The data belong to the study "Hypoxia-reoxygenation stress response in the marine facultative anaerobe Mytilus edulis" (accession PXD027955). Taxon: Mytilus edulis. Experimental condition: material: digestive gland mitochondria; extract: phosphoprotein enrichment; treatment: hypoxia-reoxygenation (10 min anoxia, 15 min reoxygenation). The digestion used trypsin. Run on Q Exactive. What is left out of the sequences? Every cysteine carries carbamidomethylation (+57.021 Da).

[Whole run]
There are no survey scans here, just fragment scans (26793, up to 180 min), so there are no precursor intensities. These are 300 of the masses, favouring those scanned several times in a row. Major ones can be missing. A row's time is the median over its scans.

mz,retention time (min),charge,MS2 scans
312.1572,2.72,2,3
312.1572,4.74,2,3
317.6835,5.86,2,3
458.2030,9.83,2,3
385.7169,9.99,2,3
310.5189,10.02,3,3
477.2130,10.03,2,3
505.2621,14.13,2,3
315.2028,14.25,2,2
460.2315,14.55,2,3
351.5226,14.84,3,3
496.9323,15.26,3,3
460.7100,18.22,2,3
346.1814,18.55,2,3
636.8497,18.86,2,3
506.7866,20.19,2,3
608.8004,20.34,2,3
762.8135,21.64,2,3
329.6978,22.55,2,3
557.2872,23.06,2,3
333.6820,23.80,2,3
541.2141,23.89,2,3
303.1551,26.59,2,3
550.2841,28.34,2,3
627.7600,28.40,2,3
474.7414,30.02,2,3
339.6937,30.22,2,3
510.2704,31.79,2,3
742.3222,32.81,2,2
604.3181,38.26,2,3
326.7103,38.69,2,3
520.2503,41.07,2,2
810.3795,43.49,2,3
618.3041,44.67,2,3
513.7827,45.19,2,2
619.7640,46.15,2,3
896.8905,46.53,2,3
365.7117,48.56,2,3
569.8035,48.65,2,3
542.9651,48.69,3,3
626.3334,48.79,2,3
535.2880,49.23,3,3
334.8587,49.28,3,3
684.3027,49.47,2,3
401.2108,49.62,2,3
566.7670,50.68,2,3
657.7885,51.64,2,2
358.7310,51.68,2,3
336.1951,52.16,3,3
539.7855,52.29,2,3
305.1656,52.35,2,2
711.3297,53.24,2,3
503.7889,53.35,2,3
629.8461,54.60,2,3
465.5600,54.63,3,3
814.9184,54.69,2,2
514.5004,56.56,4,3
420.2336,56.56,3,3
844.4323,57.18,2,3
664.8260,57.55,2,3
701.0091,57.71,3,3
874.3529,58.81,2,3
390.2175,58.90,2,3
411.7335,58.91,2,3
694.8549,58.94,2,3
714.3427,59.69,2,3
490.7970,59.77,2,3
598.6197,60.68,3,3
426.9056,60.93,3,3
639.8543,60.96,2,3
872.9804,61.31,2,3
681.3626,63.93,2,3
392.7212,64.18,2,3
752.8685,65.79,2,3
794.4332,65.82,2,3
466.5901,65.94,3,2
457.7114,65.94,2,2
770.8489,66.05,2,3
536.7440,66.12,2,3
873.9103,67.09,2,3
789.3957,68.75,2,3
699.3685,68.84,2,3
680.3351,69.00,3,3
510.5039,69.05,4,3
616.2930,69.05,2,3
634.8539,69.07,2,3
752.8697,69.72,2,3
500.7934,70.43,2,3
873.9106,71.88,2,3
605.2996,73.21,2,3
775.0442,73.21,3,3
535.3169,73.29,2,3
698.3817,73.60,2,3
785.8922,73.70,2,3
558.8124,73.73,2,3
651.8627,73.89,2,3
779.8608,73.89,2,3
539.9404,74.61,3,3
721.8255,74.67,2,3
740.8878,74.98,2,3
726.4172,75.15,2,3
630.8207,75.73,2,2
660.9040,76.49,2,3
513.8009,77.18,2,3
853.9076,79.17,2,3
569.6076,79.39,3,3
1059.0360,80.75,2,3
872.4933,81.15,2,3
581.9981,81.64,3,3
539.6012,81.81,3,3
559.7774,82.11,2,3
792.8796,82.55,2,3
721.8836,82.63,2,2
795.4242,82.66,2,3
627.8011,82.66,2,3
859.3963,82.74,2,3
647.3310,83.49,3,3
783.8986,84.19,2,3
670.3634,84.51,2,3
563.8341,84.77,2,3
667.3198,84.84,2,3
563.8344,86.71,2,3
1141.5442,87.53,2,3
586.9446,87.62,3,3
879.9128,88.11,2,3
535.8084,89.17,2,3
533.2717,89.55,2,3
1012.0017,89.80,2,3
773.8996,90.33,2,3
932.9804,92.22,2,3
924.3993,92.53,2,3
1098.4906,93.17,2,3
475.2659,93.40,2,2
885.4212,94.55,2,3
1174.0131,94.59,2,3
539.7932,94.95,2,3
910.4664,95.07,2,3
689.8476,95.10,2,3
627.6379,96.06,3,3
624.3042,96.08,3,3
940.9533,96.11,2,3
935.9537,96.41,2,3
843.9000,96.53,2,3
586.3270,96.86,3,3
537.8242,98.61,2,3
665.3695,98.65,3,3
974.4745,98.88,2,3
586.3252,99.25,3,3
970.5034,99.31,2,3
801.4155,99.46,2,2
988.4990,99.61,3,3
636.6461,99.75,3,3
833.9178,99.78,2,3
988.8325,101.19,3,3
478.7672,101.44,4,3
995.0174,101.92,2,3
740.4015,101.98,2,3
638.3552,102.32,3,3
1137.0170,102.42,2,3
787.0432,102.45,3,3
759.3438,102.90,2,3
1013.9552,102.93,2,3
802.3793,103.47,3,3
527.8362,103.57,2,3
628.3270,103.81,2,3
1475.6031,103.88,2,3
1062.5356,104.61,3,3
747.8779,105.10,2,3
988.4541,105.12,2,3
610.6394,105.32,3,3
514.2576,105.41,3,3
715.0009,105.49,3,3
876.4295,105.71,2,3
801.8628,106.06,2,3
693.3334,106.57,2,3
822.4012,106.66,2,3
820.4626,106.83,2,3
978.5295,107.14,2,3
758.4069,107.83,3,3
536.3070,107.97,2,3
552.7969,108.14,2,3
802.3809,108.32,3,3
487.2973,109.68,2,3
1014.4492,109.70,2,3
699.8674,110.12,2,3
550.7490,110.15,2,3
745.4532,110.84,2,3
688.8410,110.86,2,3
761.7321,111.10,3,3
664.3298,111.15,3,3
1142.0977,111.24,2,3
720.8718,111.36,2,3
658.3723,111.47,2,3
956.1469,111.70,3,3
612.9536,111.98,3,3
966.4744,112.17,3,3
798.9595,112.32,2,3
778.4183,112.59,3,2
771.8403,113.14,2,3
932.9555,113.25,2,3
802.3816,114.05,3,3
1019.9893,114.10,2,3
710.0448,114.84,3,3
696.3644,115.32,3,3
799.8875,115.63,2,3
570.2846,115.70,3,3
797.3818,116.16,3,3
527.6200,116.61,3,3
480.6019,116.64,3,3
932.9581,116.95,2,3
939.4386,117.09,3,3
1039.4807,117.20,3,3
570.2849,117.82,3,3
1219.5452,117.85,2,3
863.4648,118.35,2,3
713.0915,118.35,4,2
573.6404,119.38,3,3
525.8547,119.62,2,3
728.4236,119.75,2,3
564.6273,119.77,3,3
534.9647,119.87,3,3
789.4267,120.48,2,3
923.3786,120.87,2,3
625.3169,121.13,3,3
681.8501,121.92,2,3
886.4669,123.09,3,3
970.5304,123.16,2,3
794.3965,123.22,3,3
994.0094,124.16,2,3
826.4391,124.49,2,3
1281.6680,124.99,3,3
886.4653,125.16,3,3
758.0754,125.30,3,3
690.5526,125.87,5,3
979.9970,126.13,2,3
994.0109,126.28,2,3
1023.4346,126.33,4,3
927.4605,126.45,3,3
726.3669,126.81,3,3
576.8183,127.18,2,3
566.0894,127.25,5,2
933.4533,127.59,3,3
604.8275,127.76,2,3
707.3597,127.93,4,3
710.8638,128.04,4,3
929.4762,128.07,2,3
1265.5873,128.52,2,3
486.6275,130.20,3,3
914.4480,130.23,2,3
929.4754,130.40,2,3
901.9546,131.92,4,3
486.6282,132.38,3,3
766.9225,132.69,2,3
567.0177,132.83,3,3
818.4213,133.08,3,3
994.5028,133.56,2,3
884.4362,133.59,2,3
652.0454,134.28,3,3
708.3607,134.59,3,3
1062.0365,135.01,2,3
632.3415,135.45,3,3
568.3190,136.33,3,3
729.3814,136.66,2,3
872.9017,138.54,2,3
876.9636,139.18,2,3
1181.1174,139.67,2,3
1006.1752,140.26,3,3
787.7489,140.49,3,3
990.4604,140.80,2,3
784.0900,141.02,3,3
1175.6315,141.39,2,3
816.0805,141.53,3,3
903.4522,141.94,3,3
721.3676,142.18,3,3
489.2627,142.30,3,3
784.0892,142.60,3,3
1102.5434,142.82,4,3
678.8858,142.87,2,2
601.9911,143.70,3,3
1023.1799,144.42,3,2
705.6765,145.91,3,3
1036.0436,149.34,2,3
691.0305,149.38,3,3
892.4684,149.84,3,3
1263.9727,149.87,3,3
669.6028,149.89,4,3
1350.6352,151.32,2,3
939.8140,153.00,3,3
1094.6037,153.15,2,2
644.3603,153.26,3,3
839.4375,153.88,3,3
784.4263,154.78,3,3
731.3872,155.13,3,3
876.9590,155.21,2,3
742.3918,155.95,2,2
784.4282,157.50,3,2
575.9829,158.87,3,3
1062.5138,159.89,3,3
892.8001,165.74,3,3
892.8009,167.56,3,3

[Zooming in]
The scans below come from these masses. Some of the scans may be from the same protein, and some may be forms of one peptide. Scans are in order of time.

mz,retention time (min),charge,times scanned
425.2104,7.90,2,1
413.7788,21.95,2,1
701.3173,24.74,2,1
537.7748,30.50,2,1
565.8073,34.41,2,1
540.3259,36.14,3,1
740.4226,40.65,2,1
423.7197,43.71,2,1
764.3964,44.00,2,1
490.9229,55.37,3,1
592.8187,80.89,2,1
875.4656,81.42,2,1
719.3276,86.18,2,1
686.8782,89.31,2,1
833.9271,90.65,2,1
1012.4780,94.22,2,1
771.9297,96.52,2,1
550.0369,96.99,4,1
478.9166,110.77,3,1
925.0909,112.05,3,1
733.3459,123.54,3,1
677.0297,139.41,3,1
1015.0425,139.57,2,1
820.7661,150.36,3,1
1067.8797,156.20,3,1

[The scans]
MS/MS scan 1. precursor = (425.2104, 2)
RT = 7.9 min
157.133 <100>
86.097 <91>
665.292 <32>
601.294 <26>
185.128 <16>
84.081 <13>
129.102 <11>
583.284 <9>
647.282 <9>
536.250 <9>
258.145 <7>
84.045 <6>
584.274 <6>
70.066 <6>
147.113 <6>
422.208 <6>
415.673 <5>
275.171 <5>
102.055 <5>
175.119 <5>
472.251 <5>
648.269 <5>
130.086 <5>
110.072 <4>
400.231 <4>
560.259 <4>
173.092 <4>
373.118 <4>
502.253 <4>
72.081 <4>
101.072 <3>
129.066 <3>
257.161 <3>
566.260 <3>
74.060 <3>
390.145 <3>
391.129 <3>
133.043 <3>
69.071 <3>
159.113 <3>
Proposed peptide: AIENM(ox)QK, probability 0.99
Fragment annotation:
* 84.045 = immonium E-H2O
* 84.081 = immonium K-NH3
* 86.097 = immonium L/I
* 101.072 = immonium Q
* 102.055 = immonium E
* 129.102 = y1-H2O
* 130.086 = y1-NH3
* 147.113 = y1
* 157.133 = a2
* 185.128 = b2
* 257.161 = y2-H2O
* 258.145 = y2-NH3
* 275.171 = y2
* 373.118 = int(ENM(ox)-H2O)
* 390.145 = int(NM(ox)Q)
* 391.129 = int(ENM(ox))
* 422.208 = y3
* 472.251 = y4-CH4SO
* 536.250 = y4
* 601.294 = y5-CH4SO
* 647.282 = y5-H2O
* 648.269 = y5-NH3
* 665.292 = y5

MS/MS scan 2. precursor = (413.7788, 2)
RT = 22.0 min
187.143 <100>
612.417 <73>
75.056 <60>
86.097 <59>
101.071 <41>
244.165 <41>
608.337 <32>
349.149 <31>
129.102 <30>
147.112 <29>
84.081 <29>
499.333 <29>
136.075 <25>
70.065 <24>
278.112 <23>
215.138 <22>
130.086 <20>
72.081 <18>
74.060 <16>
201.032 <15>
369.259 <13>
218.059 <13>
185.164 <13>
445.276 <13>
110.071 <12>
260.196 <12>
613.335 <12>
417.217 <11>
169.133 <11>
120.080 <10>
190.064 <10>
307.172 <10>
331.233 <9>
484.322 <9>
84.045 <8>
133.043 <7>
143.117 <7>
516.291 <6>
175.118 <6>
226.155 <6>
Proposed peptide: TLLVRPK, probability 0.95
Fragment annotation:
* 70.065 = immonium P
* 72.081 = immonium V
* 74.060 = a1
* 84.081 = immonium K-NH3
* 86.097 = immonium L/I
* 129.102 = y1-H2O
* 130.086 = y1-NH3
* 147.112 = y1
* 187.143 = a2
* 215.138 = b2
* 226.155 = y2-H2O
* 244.165 = y2
* 369.259 = int(LVR)
* 499.333 = y4
* 612.417 = y5

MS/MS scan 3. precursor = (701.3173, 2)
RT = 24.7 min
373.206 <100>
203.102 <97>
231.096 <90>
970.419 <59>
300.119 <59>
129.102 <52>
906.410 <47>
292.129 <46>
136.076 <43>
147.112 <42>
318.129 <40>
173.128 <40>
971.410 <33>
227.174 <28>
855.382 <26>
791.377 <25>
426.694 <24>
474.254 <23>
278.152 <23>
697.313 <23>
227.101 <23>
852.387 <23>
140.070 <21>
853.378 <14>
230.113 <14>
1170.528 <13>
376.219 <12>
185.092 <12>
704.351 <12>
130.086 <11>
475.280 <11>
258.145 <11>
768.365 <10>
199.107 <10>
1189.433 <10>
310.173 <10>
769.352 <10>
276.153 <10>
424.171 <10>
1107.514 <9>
Proposed peptide: TESIDSASSM(ox)TQK via the M+1 peak, probability 0.99
Fragment annotation:
* 129.102 = y1-H2O
* 130.086 = y1-NH3
* 147.112 = y1
* 203.102 = a2
* 230.113 = int(TQ)
* 231.096 = b2
* 258.145 = y2-NH3
* 300.119 = b3-H2O
* 318.129 = b3
* 376.219 = y3
* 697.313 = y6
* 704.351 = y7-CH4SO
* 768.365 = y7
* 855.382 = y8
* 906.410 = y9-CH4SO
* 970.419 = y9
* 1170.528 = y11

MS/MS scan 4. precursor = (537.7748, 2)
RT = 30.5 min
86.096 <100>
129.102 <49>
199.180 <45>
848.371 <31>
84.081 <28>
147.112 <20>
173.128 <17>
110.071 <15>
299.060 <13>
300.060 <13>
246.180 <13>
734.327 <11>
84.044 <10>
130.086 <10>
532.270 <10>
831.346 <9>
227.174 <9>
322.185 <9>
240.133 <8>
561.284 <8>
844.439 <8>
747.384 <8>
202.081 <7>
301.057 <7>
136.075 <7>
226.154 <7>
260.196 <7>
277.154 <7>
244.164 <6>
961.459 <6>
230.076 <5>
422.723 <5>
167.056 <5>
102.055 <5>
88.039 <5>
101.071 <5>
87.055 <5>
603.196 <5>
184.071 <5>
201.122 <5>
Proposed peptide: LLNSDNGDVK, probability 0.99
Fragment annotation:
* 84.081 = immonium K-NH3
* 86.096 = immonium L/I
* 87.055 = immonium N
* 88.039 = immonium D
* 129.102 = y1-H2O
* 130.086 = y1-NH3
* 147.112 = y1
* 184.071 = int(NS-H2O)
* 199.180 = a2
* 202.081 = int(NS)
* 227.174 = b2
* 230.076 = int(DN)
* 246.180 = y2
* 532.270 = y5
* 734.327 = y7
* 831.346 = y8-NH3
* 848.371 = y8
* 961.459 = y9

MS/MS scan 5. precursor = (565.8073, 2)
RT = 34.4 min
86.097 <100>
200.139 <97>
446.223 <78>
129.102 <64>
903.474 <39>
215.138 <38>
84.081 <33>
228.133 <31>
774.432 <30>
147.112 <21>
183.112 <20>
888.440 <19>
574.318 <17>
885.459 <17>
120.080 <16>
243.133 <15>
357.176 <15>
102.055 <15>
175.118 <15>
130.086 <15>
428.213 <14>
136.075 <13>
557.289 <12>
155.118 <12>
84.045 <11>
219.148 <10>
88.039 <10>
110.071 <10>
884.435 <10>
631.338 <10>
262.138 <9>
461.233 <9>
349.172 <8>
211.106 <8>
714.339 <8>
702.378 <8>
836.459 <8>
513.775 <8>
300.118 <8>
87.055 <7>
Proposed peptide: EQVSLEVQAK, probability 0.60 or EVQSLEVQAK, probability 0.30
Two adjacent residues could be the other way round.
Fragment annotation (top candidate):
* 84.045 = immonium E-H2O
* 84.081 = immonium K-NH3
* 86.097 = immonium L/I
* 102.055 = a1
* 129.102 = y1-H2O
* 130.086 = y1-NH3
* 147.112 = y1
* 200.139 = y2-H2O
* 357.176 = b3
* 428.213 = int(EVQA)
* 557.289 = b5
* 574.318 = y5
* 774.432 = y7
Probable second peptide in the scan: IEGEAAVDQAK, charge 2, m/z 565.79; its peaks: b2 243.133, y4 461.233, y6 631.338, y7 702.378, y9 888.440

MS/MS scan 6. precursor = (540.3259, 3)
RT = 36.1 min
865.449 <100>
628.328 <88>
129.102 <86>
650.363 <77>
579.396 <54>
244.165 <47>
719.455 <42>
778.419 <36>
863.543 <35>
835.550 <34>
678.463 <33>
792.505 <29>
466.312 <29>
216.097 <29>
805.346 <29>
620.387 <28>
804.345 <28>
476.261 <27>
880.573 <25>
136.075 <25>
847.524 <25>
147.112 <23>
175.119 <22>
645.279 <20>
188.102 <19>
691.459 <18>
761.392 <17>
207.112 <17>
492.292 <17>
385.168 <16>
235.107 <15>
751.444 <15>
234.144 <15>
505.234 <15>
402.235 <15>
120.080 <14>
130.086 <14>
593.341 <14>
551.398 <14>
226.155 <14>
Proposed peptide: RPVLLVNAKPESAPK, probability 0.99
Fragment annotation:
* 129.102 = y1-H2O
* 130.086 = y1-NH3
* 147.112 = y1
* 226.155 = y2-H2O
* 244.165 = y2
* 385.168 = int(PESA)
* 402.235 = y4
* 466.312 = b4
* 551.398 = a5
* 579.396 = b5
* 628.328 = y6
* 678.463 = b6
* 792.505 = b7
* 835.550 = a8
* 863.543 = b8

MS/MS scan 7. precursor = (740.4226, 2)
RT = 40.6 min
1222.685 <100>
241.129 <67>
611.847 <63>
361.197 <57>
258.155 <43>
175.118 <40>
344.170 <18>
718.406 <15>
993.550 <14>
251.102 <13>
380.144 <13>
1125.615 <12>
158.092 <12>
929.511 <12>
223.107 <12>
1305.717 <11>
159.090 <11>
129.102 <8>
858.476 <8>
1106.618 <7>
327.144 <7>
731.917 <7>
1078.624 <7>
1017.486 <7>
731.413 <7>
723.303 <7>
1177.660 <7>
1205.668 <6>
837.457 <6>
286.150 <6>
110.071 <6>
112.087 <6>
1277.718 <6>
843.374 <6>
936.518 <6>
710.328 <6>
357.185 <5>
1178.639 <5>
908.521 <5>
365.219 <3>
Proposed peptide: TRPPVASGAVGLAQR, probability 0.99
Fragment annotation:
* 112.087 = immonium R-NH3
* 158.092 = y1-NH3
* 175.118 = y1
* 241.129 = b2-NH3
* 258.155 = b2
* 286.150 = y2-NH3
* 357.185 = y3-NH3
* 365.219 = int(PPVA)
* 611.847 = y13^2+
* 731.413 = prec-H2O^2+
* 731.917 = prec-NH3^2+
* 837.457 = b9
* 858.476 = y9
* 908.521 = a10
* 929.511 = y10
* 936.518 = b10
* 993.550 = b11
* 1106.618 = b12
* 1177.660 = b13
* 1205.668 = y13-NH3
* 1222.685 = y13
* 1305.717 = b14

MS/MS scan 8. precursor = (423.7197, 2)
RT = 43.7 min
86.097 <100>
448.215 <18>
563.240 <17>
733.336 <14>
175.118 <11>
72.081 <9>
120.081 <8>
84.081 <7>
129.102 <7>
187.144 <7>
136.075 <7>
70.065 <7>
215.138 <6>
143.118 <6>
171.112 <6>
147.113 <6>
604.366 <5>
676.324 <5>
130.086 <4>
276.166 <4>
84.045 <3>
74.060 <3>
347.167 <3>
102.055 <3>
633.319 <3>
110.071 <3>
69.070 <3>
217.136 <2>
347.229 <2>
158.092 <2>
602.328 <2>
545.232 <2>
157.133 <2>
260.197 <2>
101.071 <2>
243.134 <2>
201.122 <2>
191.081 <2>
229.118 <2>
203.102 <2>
Proposed peptide: LGIDTGDR, probability 0.99
Fragment annotation:
* 74.060 = immonium T
* 86.097 = immonium L/I
* 143.118 = a2
* 158.092 = y1-NH3
* 171.112 = b2
* 175.118 = y1
* 201.122 = int(ID-CO)
* 229.118 = int(ID)
* 347.167 = y3
* 448.215 = y4
* 545.232 = y5-H2O
* 563.240 = y5
* 676.324 = y6

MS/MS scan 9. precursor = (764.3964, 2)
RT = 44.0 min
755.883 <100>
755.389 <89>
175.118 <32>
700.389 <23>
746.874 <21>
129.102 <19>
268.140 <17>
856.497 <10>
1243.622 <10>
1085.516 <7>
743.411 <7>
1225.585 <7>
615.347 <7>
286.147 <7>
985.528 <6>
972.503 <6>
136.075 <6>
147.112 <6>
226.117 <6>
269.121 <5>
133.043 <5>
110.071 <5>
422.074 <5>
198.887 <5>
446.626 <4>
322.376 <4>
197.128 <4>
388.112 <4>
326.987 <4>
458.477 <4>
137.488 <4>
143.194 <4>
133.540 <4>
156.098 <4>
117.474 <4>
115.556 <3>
Proposed peptide: QREEEIQAQLQR, probability 0.99
Fragment annotation:
* 175.118 = y1
* 268.140 = b2-NH3
* 286.147 = y2-NH3
* 615.347 = y5
* 743.411 = y6
* 755.389 = prec-H2O^2+
* 755.883 = prec-NH3^2+
* 856.497 = y7
* 985.528 = y8
* 1243.622 = y10

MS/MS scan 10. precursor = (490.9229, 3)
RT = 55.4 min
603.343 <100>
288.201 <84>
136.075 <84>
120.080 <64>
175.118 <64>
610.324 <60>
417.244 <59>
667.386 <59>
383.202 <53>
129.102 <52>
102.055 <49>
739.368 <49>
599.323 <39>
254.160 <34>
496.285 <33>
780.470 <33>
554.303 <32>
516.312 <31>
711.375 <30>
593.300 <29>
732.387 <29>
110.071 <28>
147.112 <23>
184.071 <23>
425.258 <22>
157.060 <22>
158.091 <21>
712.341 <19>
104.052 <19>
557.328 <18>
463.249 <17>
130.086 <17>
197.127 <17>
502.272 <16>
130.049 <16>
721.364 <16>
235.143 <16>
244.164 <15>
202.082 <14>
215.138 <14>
Proposed peptide: RPEINEESVELR, probability 0.99
Fragment annotation:
* 102.055 = immonium E
* 158.091 = y1-NH3
* 175.118 = y1
* 254.160 = b2
* 288.201 = y2
* 383.202 = b3
* 417.244 = y3
* 496.285 = b4
* 516.312 = y4
* 593.300 = b5-NH3
* 603.343 = y5
* 610.324 = b5
* 711.375 = a6
* 721.364 = b6-H2O
* 732.387 = y6
* 739.368 = b6

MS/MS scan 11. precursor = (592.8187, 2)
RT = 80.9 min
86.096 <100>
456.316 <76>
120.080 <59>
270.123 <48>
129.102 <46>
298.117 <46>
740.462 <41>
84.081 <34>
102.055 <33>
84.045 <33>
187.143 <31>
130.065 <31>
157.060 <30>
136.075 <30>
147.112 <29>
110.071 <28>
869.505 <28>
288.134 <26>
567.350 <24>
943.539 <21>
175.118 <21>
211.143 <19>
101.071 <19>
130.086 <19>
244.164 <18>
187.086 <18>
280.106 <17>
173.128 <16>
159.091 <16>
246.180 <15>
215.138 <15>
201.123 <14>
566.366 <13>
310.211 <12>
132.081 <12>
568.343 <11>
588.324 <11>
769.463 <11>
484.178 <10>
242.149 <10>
Proposed peptide: EWEGVQPLVK, probability 0.99
Fragment annotation:
* 84.045 = immonium E-H2O
* 84.081 = immonium K-NH3
* 86.096 = immonium L/I
* 101.071 = immonium Q
* 102.055 = a1
* 129.102 = y1-H2O
* 130.086 = y1-NH3
* 147.112 = y1
* 159.091 = immonium W
* 211.143 = int(PL)
* 246.180 = y2
* 288.134 = a2
* 298.117 = b2-H2O
* 310.211 = int(PLV)
* 456.316 = y4
* 484.178 = b4-H2O
* 567.350 = y5-NH3
* 740.462 = y7
* 869.505 = y8

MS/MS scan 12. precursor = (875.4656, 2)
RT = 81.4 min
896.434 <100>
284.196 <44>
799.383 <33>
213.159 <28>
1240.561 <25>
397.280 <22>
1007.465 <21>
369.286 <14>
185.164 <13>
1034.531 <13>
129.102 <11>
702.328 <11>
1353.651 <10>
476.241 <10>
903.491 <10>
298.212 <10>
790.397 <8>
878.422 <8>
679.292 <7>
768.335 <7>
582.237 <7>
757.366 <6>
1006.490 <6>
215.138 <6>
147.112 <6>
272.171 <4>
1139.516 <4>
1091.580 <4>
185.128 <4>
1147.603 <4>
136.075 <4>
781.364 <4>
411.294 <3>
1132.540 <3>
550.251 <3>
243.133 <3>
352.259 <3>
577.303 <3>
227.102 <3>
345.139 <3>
Proposed peptide: LVALITDQPPPEEEAK, probability 0.99
Fragment annotation:
* 129.102 = y1-H2O
* 147.112 = y1
* 185.128 = int(AL)
* 185.164 = a2
* 213.159 = b2
* 215.138 = int(IT)
* 227.102 = int(PE)
* 284.196 = b3
* 298.212 = int(ALI)
* 345.139 = int(TDQ)
* 369.286 = a4
* 397.280 = b4
* 550.251 = int(PPPEE)
* 582.237 = int(PPEEE)
* 679.292 = int(PPPEEE)
* 702.328 = y6
* 781.364 = y7-H2O
* 799.383 = y7
* 878.422 = y8-H2O
* 896.434 = y8
* 1006.490 = y9-H2O
* 1007.465 = y9-NH3
* 1139.516 = y10
* 1240.561 = y11
* 1353.651 = y12

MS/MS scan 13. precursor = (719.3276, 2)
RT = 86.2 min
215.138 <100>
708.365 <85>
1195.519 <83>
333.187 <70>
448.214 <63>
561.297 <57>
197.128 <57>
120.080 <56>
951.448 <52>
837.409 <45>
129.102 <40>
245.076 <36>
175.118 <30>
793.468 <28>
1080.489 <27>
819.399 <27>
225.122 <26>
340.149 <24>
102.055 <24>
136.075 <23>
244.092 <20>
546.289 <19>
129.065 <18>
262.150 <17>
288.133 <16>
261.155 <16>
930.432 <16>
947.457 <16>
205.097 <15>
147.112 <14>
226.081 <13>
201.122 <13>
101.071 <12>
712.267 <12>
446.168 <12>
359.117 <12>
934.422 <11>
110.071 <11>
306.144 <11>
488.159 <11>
Proposed peptide: EIDENEFIDASR, probability 0.99
Fragment annotation:
* 102.055 = a1
* 120.080 = immonium F
* 175.118 = y1
* 215.138 = a2
* 225.122 = b2-H2O
* 226.081 = int(EN-H2O)
* 244.092 = int(EN)
* 245.076 = int(DE)
* 262.150 = y2
* 333.187 = y3
* 340.149 = b3-H2O
* 359.117 = int(DEN)
* 448.214 = y4
* 488.159 = int(DENE)
* 561.297 = y5
* 708.365 = y6
* 819.399 = y7-H2O
* 837.409 = y7
* 934.422 = y8-NH3
* 951.448 = y8
* 1080.489 = y9
* 1195.519 = y10

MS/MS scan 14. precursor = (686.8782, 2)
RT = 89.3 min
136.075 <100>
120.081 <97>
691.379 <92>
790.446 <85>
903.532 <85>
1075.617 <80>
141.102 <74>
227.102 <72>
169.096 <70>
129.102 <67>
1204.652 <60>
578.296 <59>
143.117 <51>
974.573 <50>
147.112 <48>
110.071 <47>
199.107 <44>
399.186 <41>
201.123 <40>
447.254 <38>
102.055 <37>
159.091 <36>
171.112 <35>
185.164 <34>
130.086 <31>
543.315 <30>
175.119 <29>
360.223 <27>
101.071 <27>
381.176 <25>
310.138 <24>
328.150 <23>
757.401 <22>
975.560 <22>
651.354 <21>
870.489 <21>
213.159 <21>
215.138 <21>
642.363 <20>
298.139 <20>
Proposed peptide: APETALVLMSGGVK, probability 0.99
Fragment annotation:
* 102.055 = immonium E
* 129.102 = y1-H2O
* 130.086 = y1-NH3
* 141.102 = a2
* 147.112 = y1
* 169.096 = b2
* 185.164 = int(LV-CO)
* 199.107 = int(PE-CO)
* 213.159 = int(LV)
* 227.102 = int(PE)
* 298.139 = b3
* 310.138 = int(PET-H2O)
* 328.150 = int(PET)
* 360.223 = y4
* 381.176 = b4-H2O
* 399.186 = b4
* 447.254 = y5
* 578.296 = y6
* 651.354 = y13^2+
* 691.379 = y7
* 790.446 = y8
* 903.532 = y9
* 974.573 = y10
* 1075.617 = y11
* 1204.652 = y12

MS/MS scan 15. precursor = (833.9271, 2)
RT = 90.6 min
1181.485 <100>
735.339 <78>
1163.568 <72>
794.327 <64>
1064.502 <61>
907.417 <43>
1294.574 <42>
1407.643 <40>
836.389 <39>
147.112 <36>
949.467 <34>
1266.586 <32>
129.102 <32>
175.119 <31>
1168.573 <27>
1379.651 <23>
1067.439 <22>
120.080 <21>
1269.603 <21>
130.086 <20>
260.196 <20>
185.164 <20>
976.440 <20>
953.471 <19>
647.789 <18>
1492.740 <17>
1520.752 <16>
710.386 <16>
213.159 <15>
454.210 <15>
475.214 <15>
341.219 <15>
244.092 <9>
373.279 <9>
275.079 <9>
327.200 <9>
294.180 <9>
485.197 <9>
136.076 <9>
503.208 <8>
Proposed peptide: VLNATSQQDLMATFK, probability 0.99
Fragment annotation:
* 120.080 = immonium F
* 129.102 = y1-H2O
* 130.086 = y1-NH3
* 147.112 = y1
* 185.164 = a2
* 213.159 = b2
* 294.180 = y2
* 327.200 = b3
* 710.386 = y6
* 953.471 = y8
* 1064.502 = y9-NH3
* 1168.573 = y10
* 1269.603 = y11
* 1492.740 = a14
* 1520.752 = b14

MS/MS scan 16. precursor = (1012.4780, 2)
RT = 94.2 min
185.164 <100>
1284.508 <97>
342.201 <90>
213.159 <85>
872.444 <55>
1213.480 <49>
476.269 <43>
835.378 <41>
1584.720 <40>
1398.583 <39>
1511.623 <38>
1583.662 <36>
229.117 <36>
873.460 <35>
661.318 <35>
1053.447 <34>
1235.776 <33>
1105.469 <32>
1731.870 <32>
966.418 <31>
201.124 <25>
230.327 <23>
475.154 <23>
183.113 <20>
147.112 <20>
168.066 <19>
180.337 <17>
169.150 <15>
Proposed peptide: LVEVANLACSMSSNEDGVK via the M+1 peak, probability 0.90 or LVEVAN(deam)LACSMSSNEDGVK, probability 0.05
The 1 Da shift has two readings: isotope or deamidation.
Fragment annotation (top candidate):
* 147.112 = y1
* 185.164 = a2
* 201.124 = int(VE-CO)
* 213.159 = b2
* 229.117 = int(VE)
* 342.201 = b3
* 661.318 = y6
* 835.378 = y8
* 966.418 = y9
* 1053.447 = y10
* 1213.480 = y11
* 1284.508 = y12
* 1511.623 = y14

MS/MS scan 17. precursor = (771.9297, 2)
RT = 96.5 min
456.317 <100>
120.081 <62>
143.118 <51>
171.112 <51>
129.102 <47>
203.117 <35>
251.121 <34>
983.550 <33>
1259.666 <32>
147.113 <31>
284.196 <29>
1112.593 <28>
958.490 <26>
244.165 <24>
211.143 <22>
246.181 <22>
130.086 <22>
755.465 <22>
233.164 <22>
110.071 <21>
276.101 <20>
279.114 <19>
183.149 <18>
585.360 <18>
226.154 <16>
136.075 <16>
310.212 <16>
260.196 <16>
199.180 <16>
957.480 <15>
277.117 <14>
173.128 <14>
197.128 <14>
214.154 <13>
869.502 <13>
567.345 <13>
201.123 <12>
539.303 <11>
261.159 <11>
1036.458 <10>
Proposed peptide: AVIFENNGIEPLVK, probability 0.99
Fragment annotation:
* 120.081 = immonium F
* 129.102 = y1-H2O
* 130.086 = y1-NH3
* 143.118 = a2
* 147.113 = y1
* 171.112 = b2
* 183.149 = int(PL-CO)
* 211.143 = int(PL)
* 233.164 = int(IF-CO)
* 246.181 = y2
* 261.159 = int(IF)
* 277.117 = int(FE)
* 284.196 = b3
* 310.212 = int(PLV)
* 456.317 = y4
* 567.345 = y5-H2O
* 585.360 = y5
* 755.465 = y7
* 869.502 = y8
* 958.490 = b9
* 983.550 = y9
* 1112.593 = y10
* 1259.666 = y11

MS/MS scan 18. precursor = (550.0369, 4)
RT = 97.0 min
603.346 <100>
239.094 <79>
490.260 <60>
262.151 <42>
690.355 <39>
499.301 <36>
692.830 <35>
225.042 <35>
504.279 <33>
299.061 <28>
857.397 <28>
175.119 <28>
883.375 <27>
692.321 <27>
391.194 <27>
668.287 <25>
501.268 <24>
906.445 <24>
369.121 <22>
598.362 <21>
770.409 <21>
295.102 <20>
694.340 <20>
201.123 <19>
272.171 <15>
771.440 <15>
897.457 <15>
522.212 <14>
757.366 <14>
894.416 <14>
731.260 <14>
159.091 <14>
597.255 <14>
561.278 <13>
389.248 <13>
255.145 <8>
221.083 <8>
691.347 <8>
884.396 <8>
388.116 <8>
Proposed peptide: KDEKPPPDDVFDPLLVESR via the M+1 peak, probability 0.90
Fragment annotation:
* 175.119 = y1
* 262.151 = y2
* 391.194 = y3
* 490.260 = y4
* 501.268 = b4
* 561.278 = b10^2+
* 603.346 = y5
* 692.321 = b12^2+
* 694.340 = y12-NH3^2+

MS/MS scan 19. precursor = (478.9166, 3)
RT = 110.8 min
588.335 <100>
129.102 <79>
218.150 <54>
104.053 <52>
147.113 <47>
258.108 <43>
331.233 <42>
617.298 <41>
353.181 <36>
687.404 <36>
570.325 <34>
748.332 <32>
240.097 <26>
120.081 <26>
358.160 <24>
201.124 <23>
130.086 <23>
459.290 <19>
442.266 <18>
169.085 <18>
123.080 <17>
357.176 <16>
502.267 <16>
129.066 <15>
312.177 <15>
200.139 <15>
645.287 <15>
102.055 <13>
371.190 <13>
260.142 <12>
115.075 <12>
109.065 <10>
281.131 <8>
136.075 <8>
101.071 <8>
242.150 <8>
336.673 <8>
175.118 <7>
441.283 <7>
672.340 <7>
Proposed peptide: MKLEDMVEQLAK, probability 0.99
Fragment annotation:
* 101.071 = immonium Q
* 102.055 = immonium E
* 104.053 = immonium M
* 129.102 = y1-H2O
* 130.086 = y1-NH3
* 147.113 = y1
* 200.139 = y2-H2O
* 201.124 = y2-NH3
* 218.150 = y2
* 240.097 = int(EQ-H2O)
* 242.150 = int(QL)
* 258.108 = int(EQ)
* 260.142 = b2
* 331.233 = y3
* 353.181 = int(EQL-H2O)
* 357.176 = int(VEQ)
* 358.160 = int(LED)
* 371.190 = int(EQL)
* 441.283 = y4-H2O
* 442.266 = y4-NH3
* 459.290 = y4
* 502.267 = b4
* 570.325 = y5-H2O
* 588.335 = y5
* 617.298 = b5
* 687.404 = y6
* 748.332 = b6

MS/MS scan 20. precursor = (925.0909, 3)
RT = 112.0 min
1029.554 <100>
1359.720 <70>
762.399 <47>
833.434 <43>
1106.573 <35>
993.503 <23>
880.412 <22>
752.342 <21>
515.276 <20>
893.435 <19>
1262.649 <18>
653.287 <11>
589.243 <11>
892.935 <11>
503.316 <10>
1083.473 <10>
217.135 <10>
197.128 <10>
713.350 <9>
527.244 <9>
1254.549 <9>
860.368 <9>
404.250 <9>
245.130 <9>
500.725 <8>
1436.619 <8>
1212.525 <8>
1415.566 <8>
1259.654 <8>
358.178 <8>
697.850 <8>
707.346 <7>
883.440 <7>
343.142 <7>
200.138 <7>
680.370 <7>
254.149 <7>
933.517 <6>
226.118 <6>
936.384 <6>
Proposed peptide: MLEEPLM(ox)CAYCVTEPVAGSDVSGIK via the M+1 peak, probability 0.90
Fragment annotation:
* 197.128 = int(PV)
* 217.135 = a2
* 245.130 = b2
* 358.178 = int(PLM(ox))
* 404.250 = y4
* 503.316 = y5
* 515.276 = y11^2+
* 527.244 = int(PVAGSD)
* 589.243 = int(PLM(ox)CA)
* 713.350 = b6
* 762.399 = y8
* 833.434 = y9
* 1029.554 = y11
* 1259.654 = y13

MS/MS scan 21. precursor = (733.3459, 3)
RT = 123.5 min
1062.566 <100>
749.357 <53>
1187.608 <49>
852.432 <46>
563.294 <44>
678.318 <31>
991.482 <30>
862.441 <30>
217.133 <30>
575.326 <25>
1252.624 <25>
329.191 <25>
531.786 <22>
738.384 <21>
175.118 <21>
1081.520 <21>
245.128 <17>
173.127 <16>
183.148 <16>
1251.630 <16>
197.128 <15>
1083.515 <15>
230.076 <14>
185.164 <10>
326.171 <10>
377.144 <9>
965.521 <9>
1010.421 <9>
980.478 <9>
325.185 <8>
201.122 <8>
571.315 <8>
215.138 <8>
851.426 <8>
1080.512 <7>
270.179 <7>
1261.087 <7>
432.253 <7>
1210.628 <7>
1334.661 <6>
Proposed peptide: NDFQDDKFPVEIADMSGLR via the M+1 peak, probability 0.99
Fragment annotation:
* 175.118 = y1
* 230.076 = b2
* 326.171 = int(PVE)
* 377.144 = b3
* 432.253 = y4
* 563.294 = y5
* 678.318 = y6
* 749.357 = y7
* 862.441 = y8
* 991.482 = y9
* 1010.421 = b8
* 1187.608 = y11
* 1334.661 = y12

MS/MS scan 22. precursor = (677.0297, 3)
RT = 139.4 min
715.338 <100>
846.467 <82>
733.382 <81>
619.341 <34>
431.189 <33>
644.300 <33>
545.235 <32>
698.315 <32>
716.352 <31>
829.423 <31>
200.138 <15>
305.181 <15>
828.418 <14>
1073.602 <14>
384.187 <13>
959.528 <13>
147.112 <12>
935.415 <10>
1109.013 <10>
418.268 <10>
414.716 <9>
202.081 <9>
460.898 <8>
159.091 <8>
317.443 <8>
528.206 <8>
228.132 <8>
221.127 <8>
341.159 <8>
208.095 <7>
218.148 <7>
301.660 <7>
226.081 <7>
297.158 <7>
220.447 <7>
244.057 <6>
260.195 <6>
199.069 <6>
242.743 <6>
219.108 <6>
Proposed peptide: NPFADVALQNLLNSNLSAK, probability 0.99
Fragment annotation:
* 147.112 = y1
* 200.138 = y2-H2O
* 202.081 = int(NS)
* 218.148 = y2
* 228.132 = int(NL)
* 301.660 = y6-NH3^2+
* 305.181 = y3
* 341.159 = b3-H2O
* 418.268 = y4
* 431.189 = int(PFAD)
* 528.206 = b5-NH3
* 545.235 = b5
* 619.341 = y6
* 644.300 = b6
* 698.315 = b7-NH3
* 715.338 = b7
* 716.352 = y7-NH3
* 733.382 = y7
* 828.418 = b8
* 846.467 = y8
* 1073.602 = y10

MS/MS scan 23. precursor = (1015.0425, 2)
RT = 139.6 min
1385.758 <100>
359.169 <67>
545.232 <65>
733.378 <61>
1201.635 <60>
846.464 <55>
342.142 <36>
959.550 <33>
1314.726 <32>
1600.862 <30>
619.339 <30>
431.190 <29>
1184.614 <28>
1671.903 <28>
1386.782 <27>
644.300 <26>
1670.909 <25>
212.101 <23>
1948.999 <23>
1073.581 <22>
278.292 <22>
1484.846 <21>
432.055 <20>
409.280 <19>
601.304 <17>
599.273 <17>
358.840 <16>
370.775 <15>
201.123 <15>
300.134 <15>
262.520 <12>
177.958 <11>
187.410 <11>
The same neutral mass as scan 22, in a different charge state and at about the same time. Recurring here: scan 22's b5, b6, y6, y7, y8 and y10.
Proposed peptide: NPFADVALQNLLNSNLSAK, probability 0.99
Fragment annotation:
* 201.123 = y2-NH3
* 212.101 = b2
* 342.142 = b3-NH3
* 359.169 = b3
* 431.190 = int(PFAD)
* 545.232 = b5
* 619.339 = y6
* 644.300 = b6
* 733.378 = y7
* 846.464 = y8
* 959.550 = y9
* 1073.581 = y10
* 1184.614 = y11-NH3
* 1201.635 = y11
* 1314.726 = y12
* 1385.758 = y13
* 1484.846 = y14
* 1670.909 = y16
* 1671.903 = y16 13C

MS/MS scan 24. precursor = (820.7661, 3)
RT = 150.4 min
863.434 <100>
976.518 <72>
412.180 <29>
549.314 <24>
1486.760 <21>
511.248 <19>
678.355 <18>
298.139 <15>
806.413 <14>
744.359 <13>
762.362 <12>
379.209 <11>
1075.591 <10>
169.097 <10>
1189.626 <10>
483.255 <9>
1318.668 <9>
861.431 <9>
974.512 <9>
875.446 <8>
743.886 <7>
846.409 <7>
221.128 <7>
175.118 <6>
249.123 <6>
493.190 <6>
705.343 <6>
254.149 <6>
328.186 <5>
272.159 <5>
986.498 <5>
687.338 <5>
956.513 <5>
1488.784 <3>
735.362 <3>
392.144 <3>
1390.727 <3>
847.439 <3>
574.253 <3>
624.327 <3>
Proposed peptide: GITFEDVLVPAENVLGQEGLGFR, probability 0.99
Fragment annotation:
* 169.097 = int(PA)
* 175.118 = y1
* 221.128 = int(TF-CO)
* 249.123 = int(TF)
* 254.149 = b3-H2O
* 272.159 = b3
* 298.139 = int(PAE)
* 328.186 = int(DVL)
* 379.209 = y3
* 392.144 = int(FED)
* 412.180 = int(PAEN)
* 493.190 = int(TFED)
* 511.248 = int(PAENV)
* 549.314 = y5
* 678.355 = y6
* 735.362 = y14-NH3^2+
* 743.886 = y14^2+
* 744.359 = b7-H2O
* 762.362 = b7
* 806.413 = y7
* 846.409 = y8-NH3
* 863.434 = y8
* 875.446 = b8
* 956.513 = b9-H2O
* 974.512 = b9
* 976.518 = y9
* 1075.591 = y10
* 1189.626 = y11
* 1318.668 = y12
* 1486.760 = y14

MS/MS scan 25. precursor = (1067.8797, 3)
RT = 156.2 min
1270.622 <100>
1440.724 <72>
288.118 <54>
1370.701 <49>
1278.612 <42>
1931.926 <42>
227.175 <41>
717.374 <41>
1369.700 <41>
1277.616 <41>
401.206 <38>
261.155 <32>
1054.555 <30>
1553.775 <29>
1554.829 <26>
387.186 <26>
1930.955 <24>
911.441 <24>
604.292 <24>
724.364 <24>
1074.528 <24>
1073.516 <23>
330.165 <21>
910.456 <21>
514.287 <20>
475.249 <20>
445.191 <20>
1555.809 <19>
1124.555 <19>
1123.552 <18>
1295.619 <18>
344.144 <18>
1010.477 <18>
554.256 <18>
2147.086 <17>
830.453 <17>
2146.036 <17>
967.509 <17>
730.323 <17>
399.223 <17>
Proposed peptide: LLTDAVDDITTIDDFLAVSESHILEDVNK, probability 0.90
Fragment annotation:
* 227.175 = b2
* 261.155 = y2
* 288.118 = int(TDA)
* 330.165 = int(LTD)
* 344.144 = int(DDI)
* 387.186 = int(TDAV)
* 445.191 = int(DDIT)
* 475.249 = y4
* 514.287 = b5
* 604.292 = y5
* 717.374 = y6
* 830.453 = y7
* 967.509 = y8
* 1054.555 = y9
* 1123.552 = y20^2+
* 1270.622 = y11
* 1369.700 = y12
* 1370.701 = y12 13C
* 1440.724 = y13
* 1930.955 = y17

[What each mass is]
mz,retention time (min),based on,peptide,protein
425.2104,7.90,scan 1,AIENM(ox)QK,CTNNA (A0A8S3RZT4)
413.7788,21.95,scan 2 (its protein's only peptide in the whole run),TLLVRPK,NADH dehydrogenase [ubiquinone] 1 alpha subcomplex subunit 11 (A0A8S3QDK7) (rests on one peptide)
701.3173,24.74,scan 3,TESIDSASSM(ox)TQK via the M+1 peak,Oxysterol-binding protein (A0A8S3SNY9)
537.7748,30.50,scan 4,LLNSDNGDVK,Armadillo repeat-containing protein 3 (A0A8S3UNT4)
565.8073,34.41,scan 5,EQVSLEVQAK (uncertain),"Oxysterol-binding protein (A0A8S3SNY9), if the peptide is right"
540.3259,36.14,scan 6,RPVLLVNAKPESAPK,Armadillo repeat-containing protein 3 (A0A8S3UNT4)
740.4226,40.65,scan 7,TRPPVASGAVGLAQR,"Medium-chain specific acyl-CoA dehydrogenase, mitochondrial (A0A8S3UN61)"
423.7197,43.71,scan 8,LGIDTGDR,TRPL translocation defect protein 14 (A0A8S3Q7R6)
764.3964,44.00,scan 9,QREEEIQAQLQR,Armadillo repeat-containing protein 3 (A0A8S3UNT4)
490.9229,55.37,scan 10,RPEINEESVELR,TRPL translocation defect protein 14 (A0A8S3Q7R6)
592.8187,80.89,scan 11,EWEGVQPLVK,Armadillo repeat-containing protein 3 (A0A8S3UNT4)
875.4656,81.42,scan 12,LVALITDQPPPEEEAK,Armadillo repeat-containing protein 3 (A0A8S3UNT4)
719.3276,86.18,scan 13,EIDENEFIDASR,CTNNA (A0A8S3RZT4)
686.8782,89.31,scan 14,APETALVLMSGGVK,TRPL translocation defect protein 14 (A0A8S3Q7R6)
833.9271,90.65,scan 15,VLNATSQQDLMATFK,CTNNA (A0A8S3RZT4)
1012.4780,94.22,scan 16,LVEVANLACSMSSNEDGVK via the M+1 peak,CTNNA (A0A8S3RZT4)
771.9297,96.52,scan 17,AVIFENNGIEPLVK,Armadillo repeat-containing protein 3 (A0A8S3UNT4)
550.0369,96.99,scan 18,KDEKPPPDDVFDPLLVESR via the M+1 peak,Armadillo repeat-containing protein 3 (A0A8S3UNT4)
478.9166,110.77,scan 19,MKLEDMVEQLAK,Oxysterol-binding protein (A0A8S3SNY9)
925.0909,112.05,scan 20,MLEEPLM(ox)CAYCVTEPVAGSDVSGIK via the M+1 peak,"Medium-chain specific acyl-CoA dehydrogenase, mitochondrial (A0A8S3UN61)"
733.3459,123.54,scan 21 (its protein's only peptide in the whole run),NDFQDDKFPVEIADMSGLR via the M+1 peak,"Protein flightless-1 homolog,Protein flightless-1 (A0A8S3ULR6) (rests on one peptide)"
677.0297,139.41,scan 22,NPFADVALQNLLNSNLSAK,Armadillo repeat-containing protein 3 (A0A8S3UNT4)
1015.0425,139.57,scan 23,NPFADVALQNLLNSNLSAK,Armadillo repeat-containing protein 3 (A0A8S3UNT4)
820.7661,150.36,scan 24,GITFEDVLVPAENVLGQEGLGFR,"Medium-chain specific acyl-CoA dehydrogenase, mitochondrial (A0A8S3UN61)"
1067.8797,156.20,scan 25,LLTDAVDDITTIDDFLAVSESHILEDVNK,CTNNA (A0A8S3RZT4)

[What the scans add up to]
- Scans 1, 13, 15, 16 and 25: 5 peptides of CTNNA (MEDL_25726, A0A8S3RZT4). These scans cover residues 75-89, 278-284, 341-359, 408-436 and 516-527 of its 817 residues.
- Scans 3 and 19: 2 peptides of Oxysterol-binding protein (MEDL_33886, A0A8S3SNY9). These scans cover residues 222-233 and 358-370 of its 771 residues. Scan 5 may belong here too.
- Scans 4, 6, 9, 11, 12, 17, 18, 22 and 23: 8 peptides of Armadillo repeat-containing protein 3 (MEDL_57363, A0A8S3UNT4). These scans cover residues 25-43, 163-176, 281-296, 413-432, 596-614, 658-672 and 723-734 of its 930 residues.
- Scans 7, 20 and 24: 3 peptides of Medium-chain specific acyl-CoA dehydrogenase, mitochondrial (MEDL_58753, A0A8S3UN61). These scans cover residues 157-181, 257-279 and 288-302 of its 394 residues.
- Scans 8, 10 and 14: 3 peptides of TRPL translocation defect protein 14 (MEDL_8029, A0A8S3Q7R6). These scans cover residues 74-87, 237-244 and 306-317 of its 426 residues.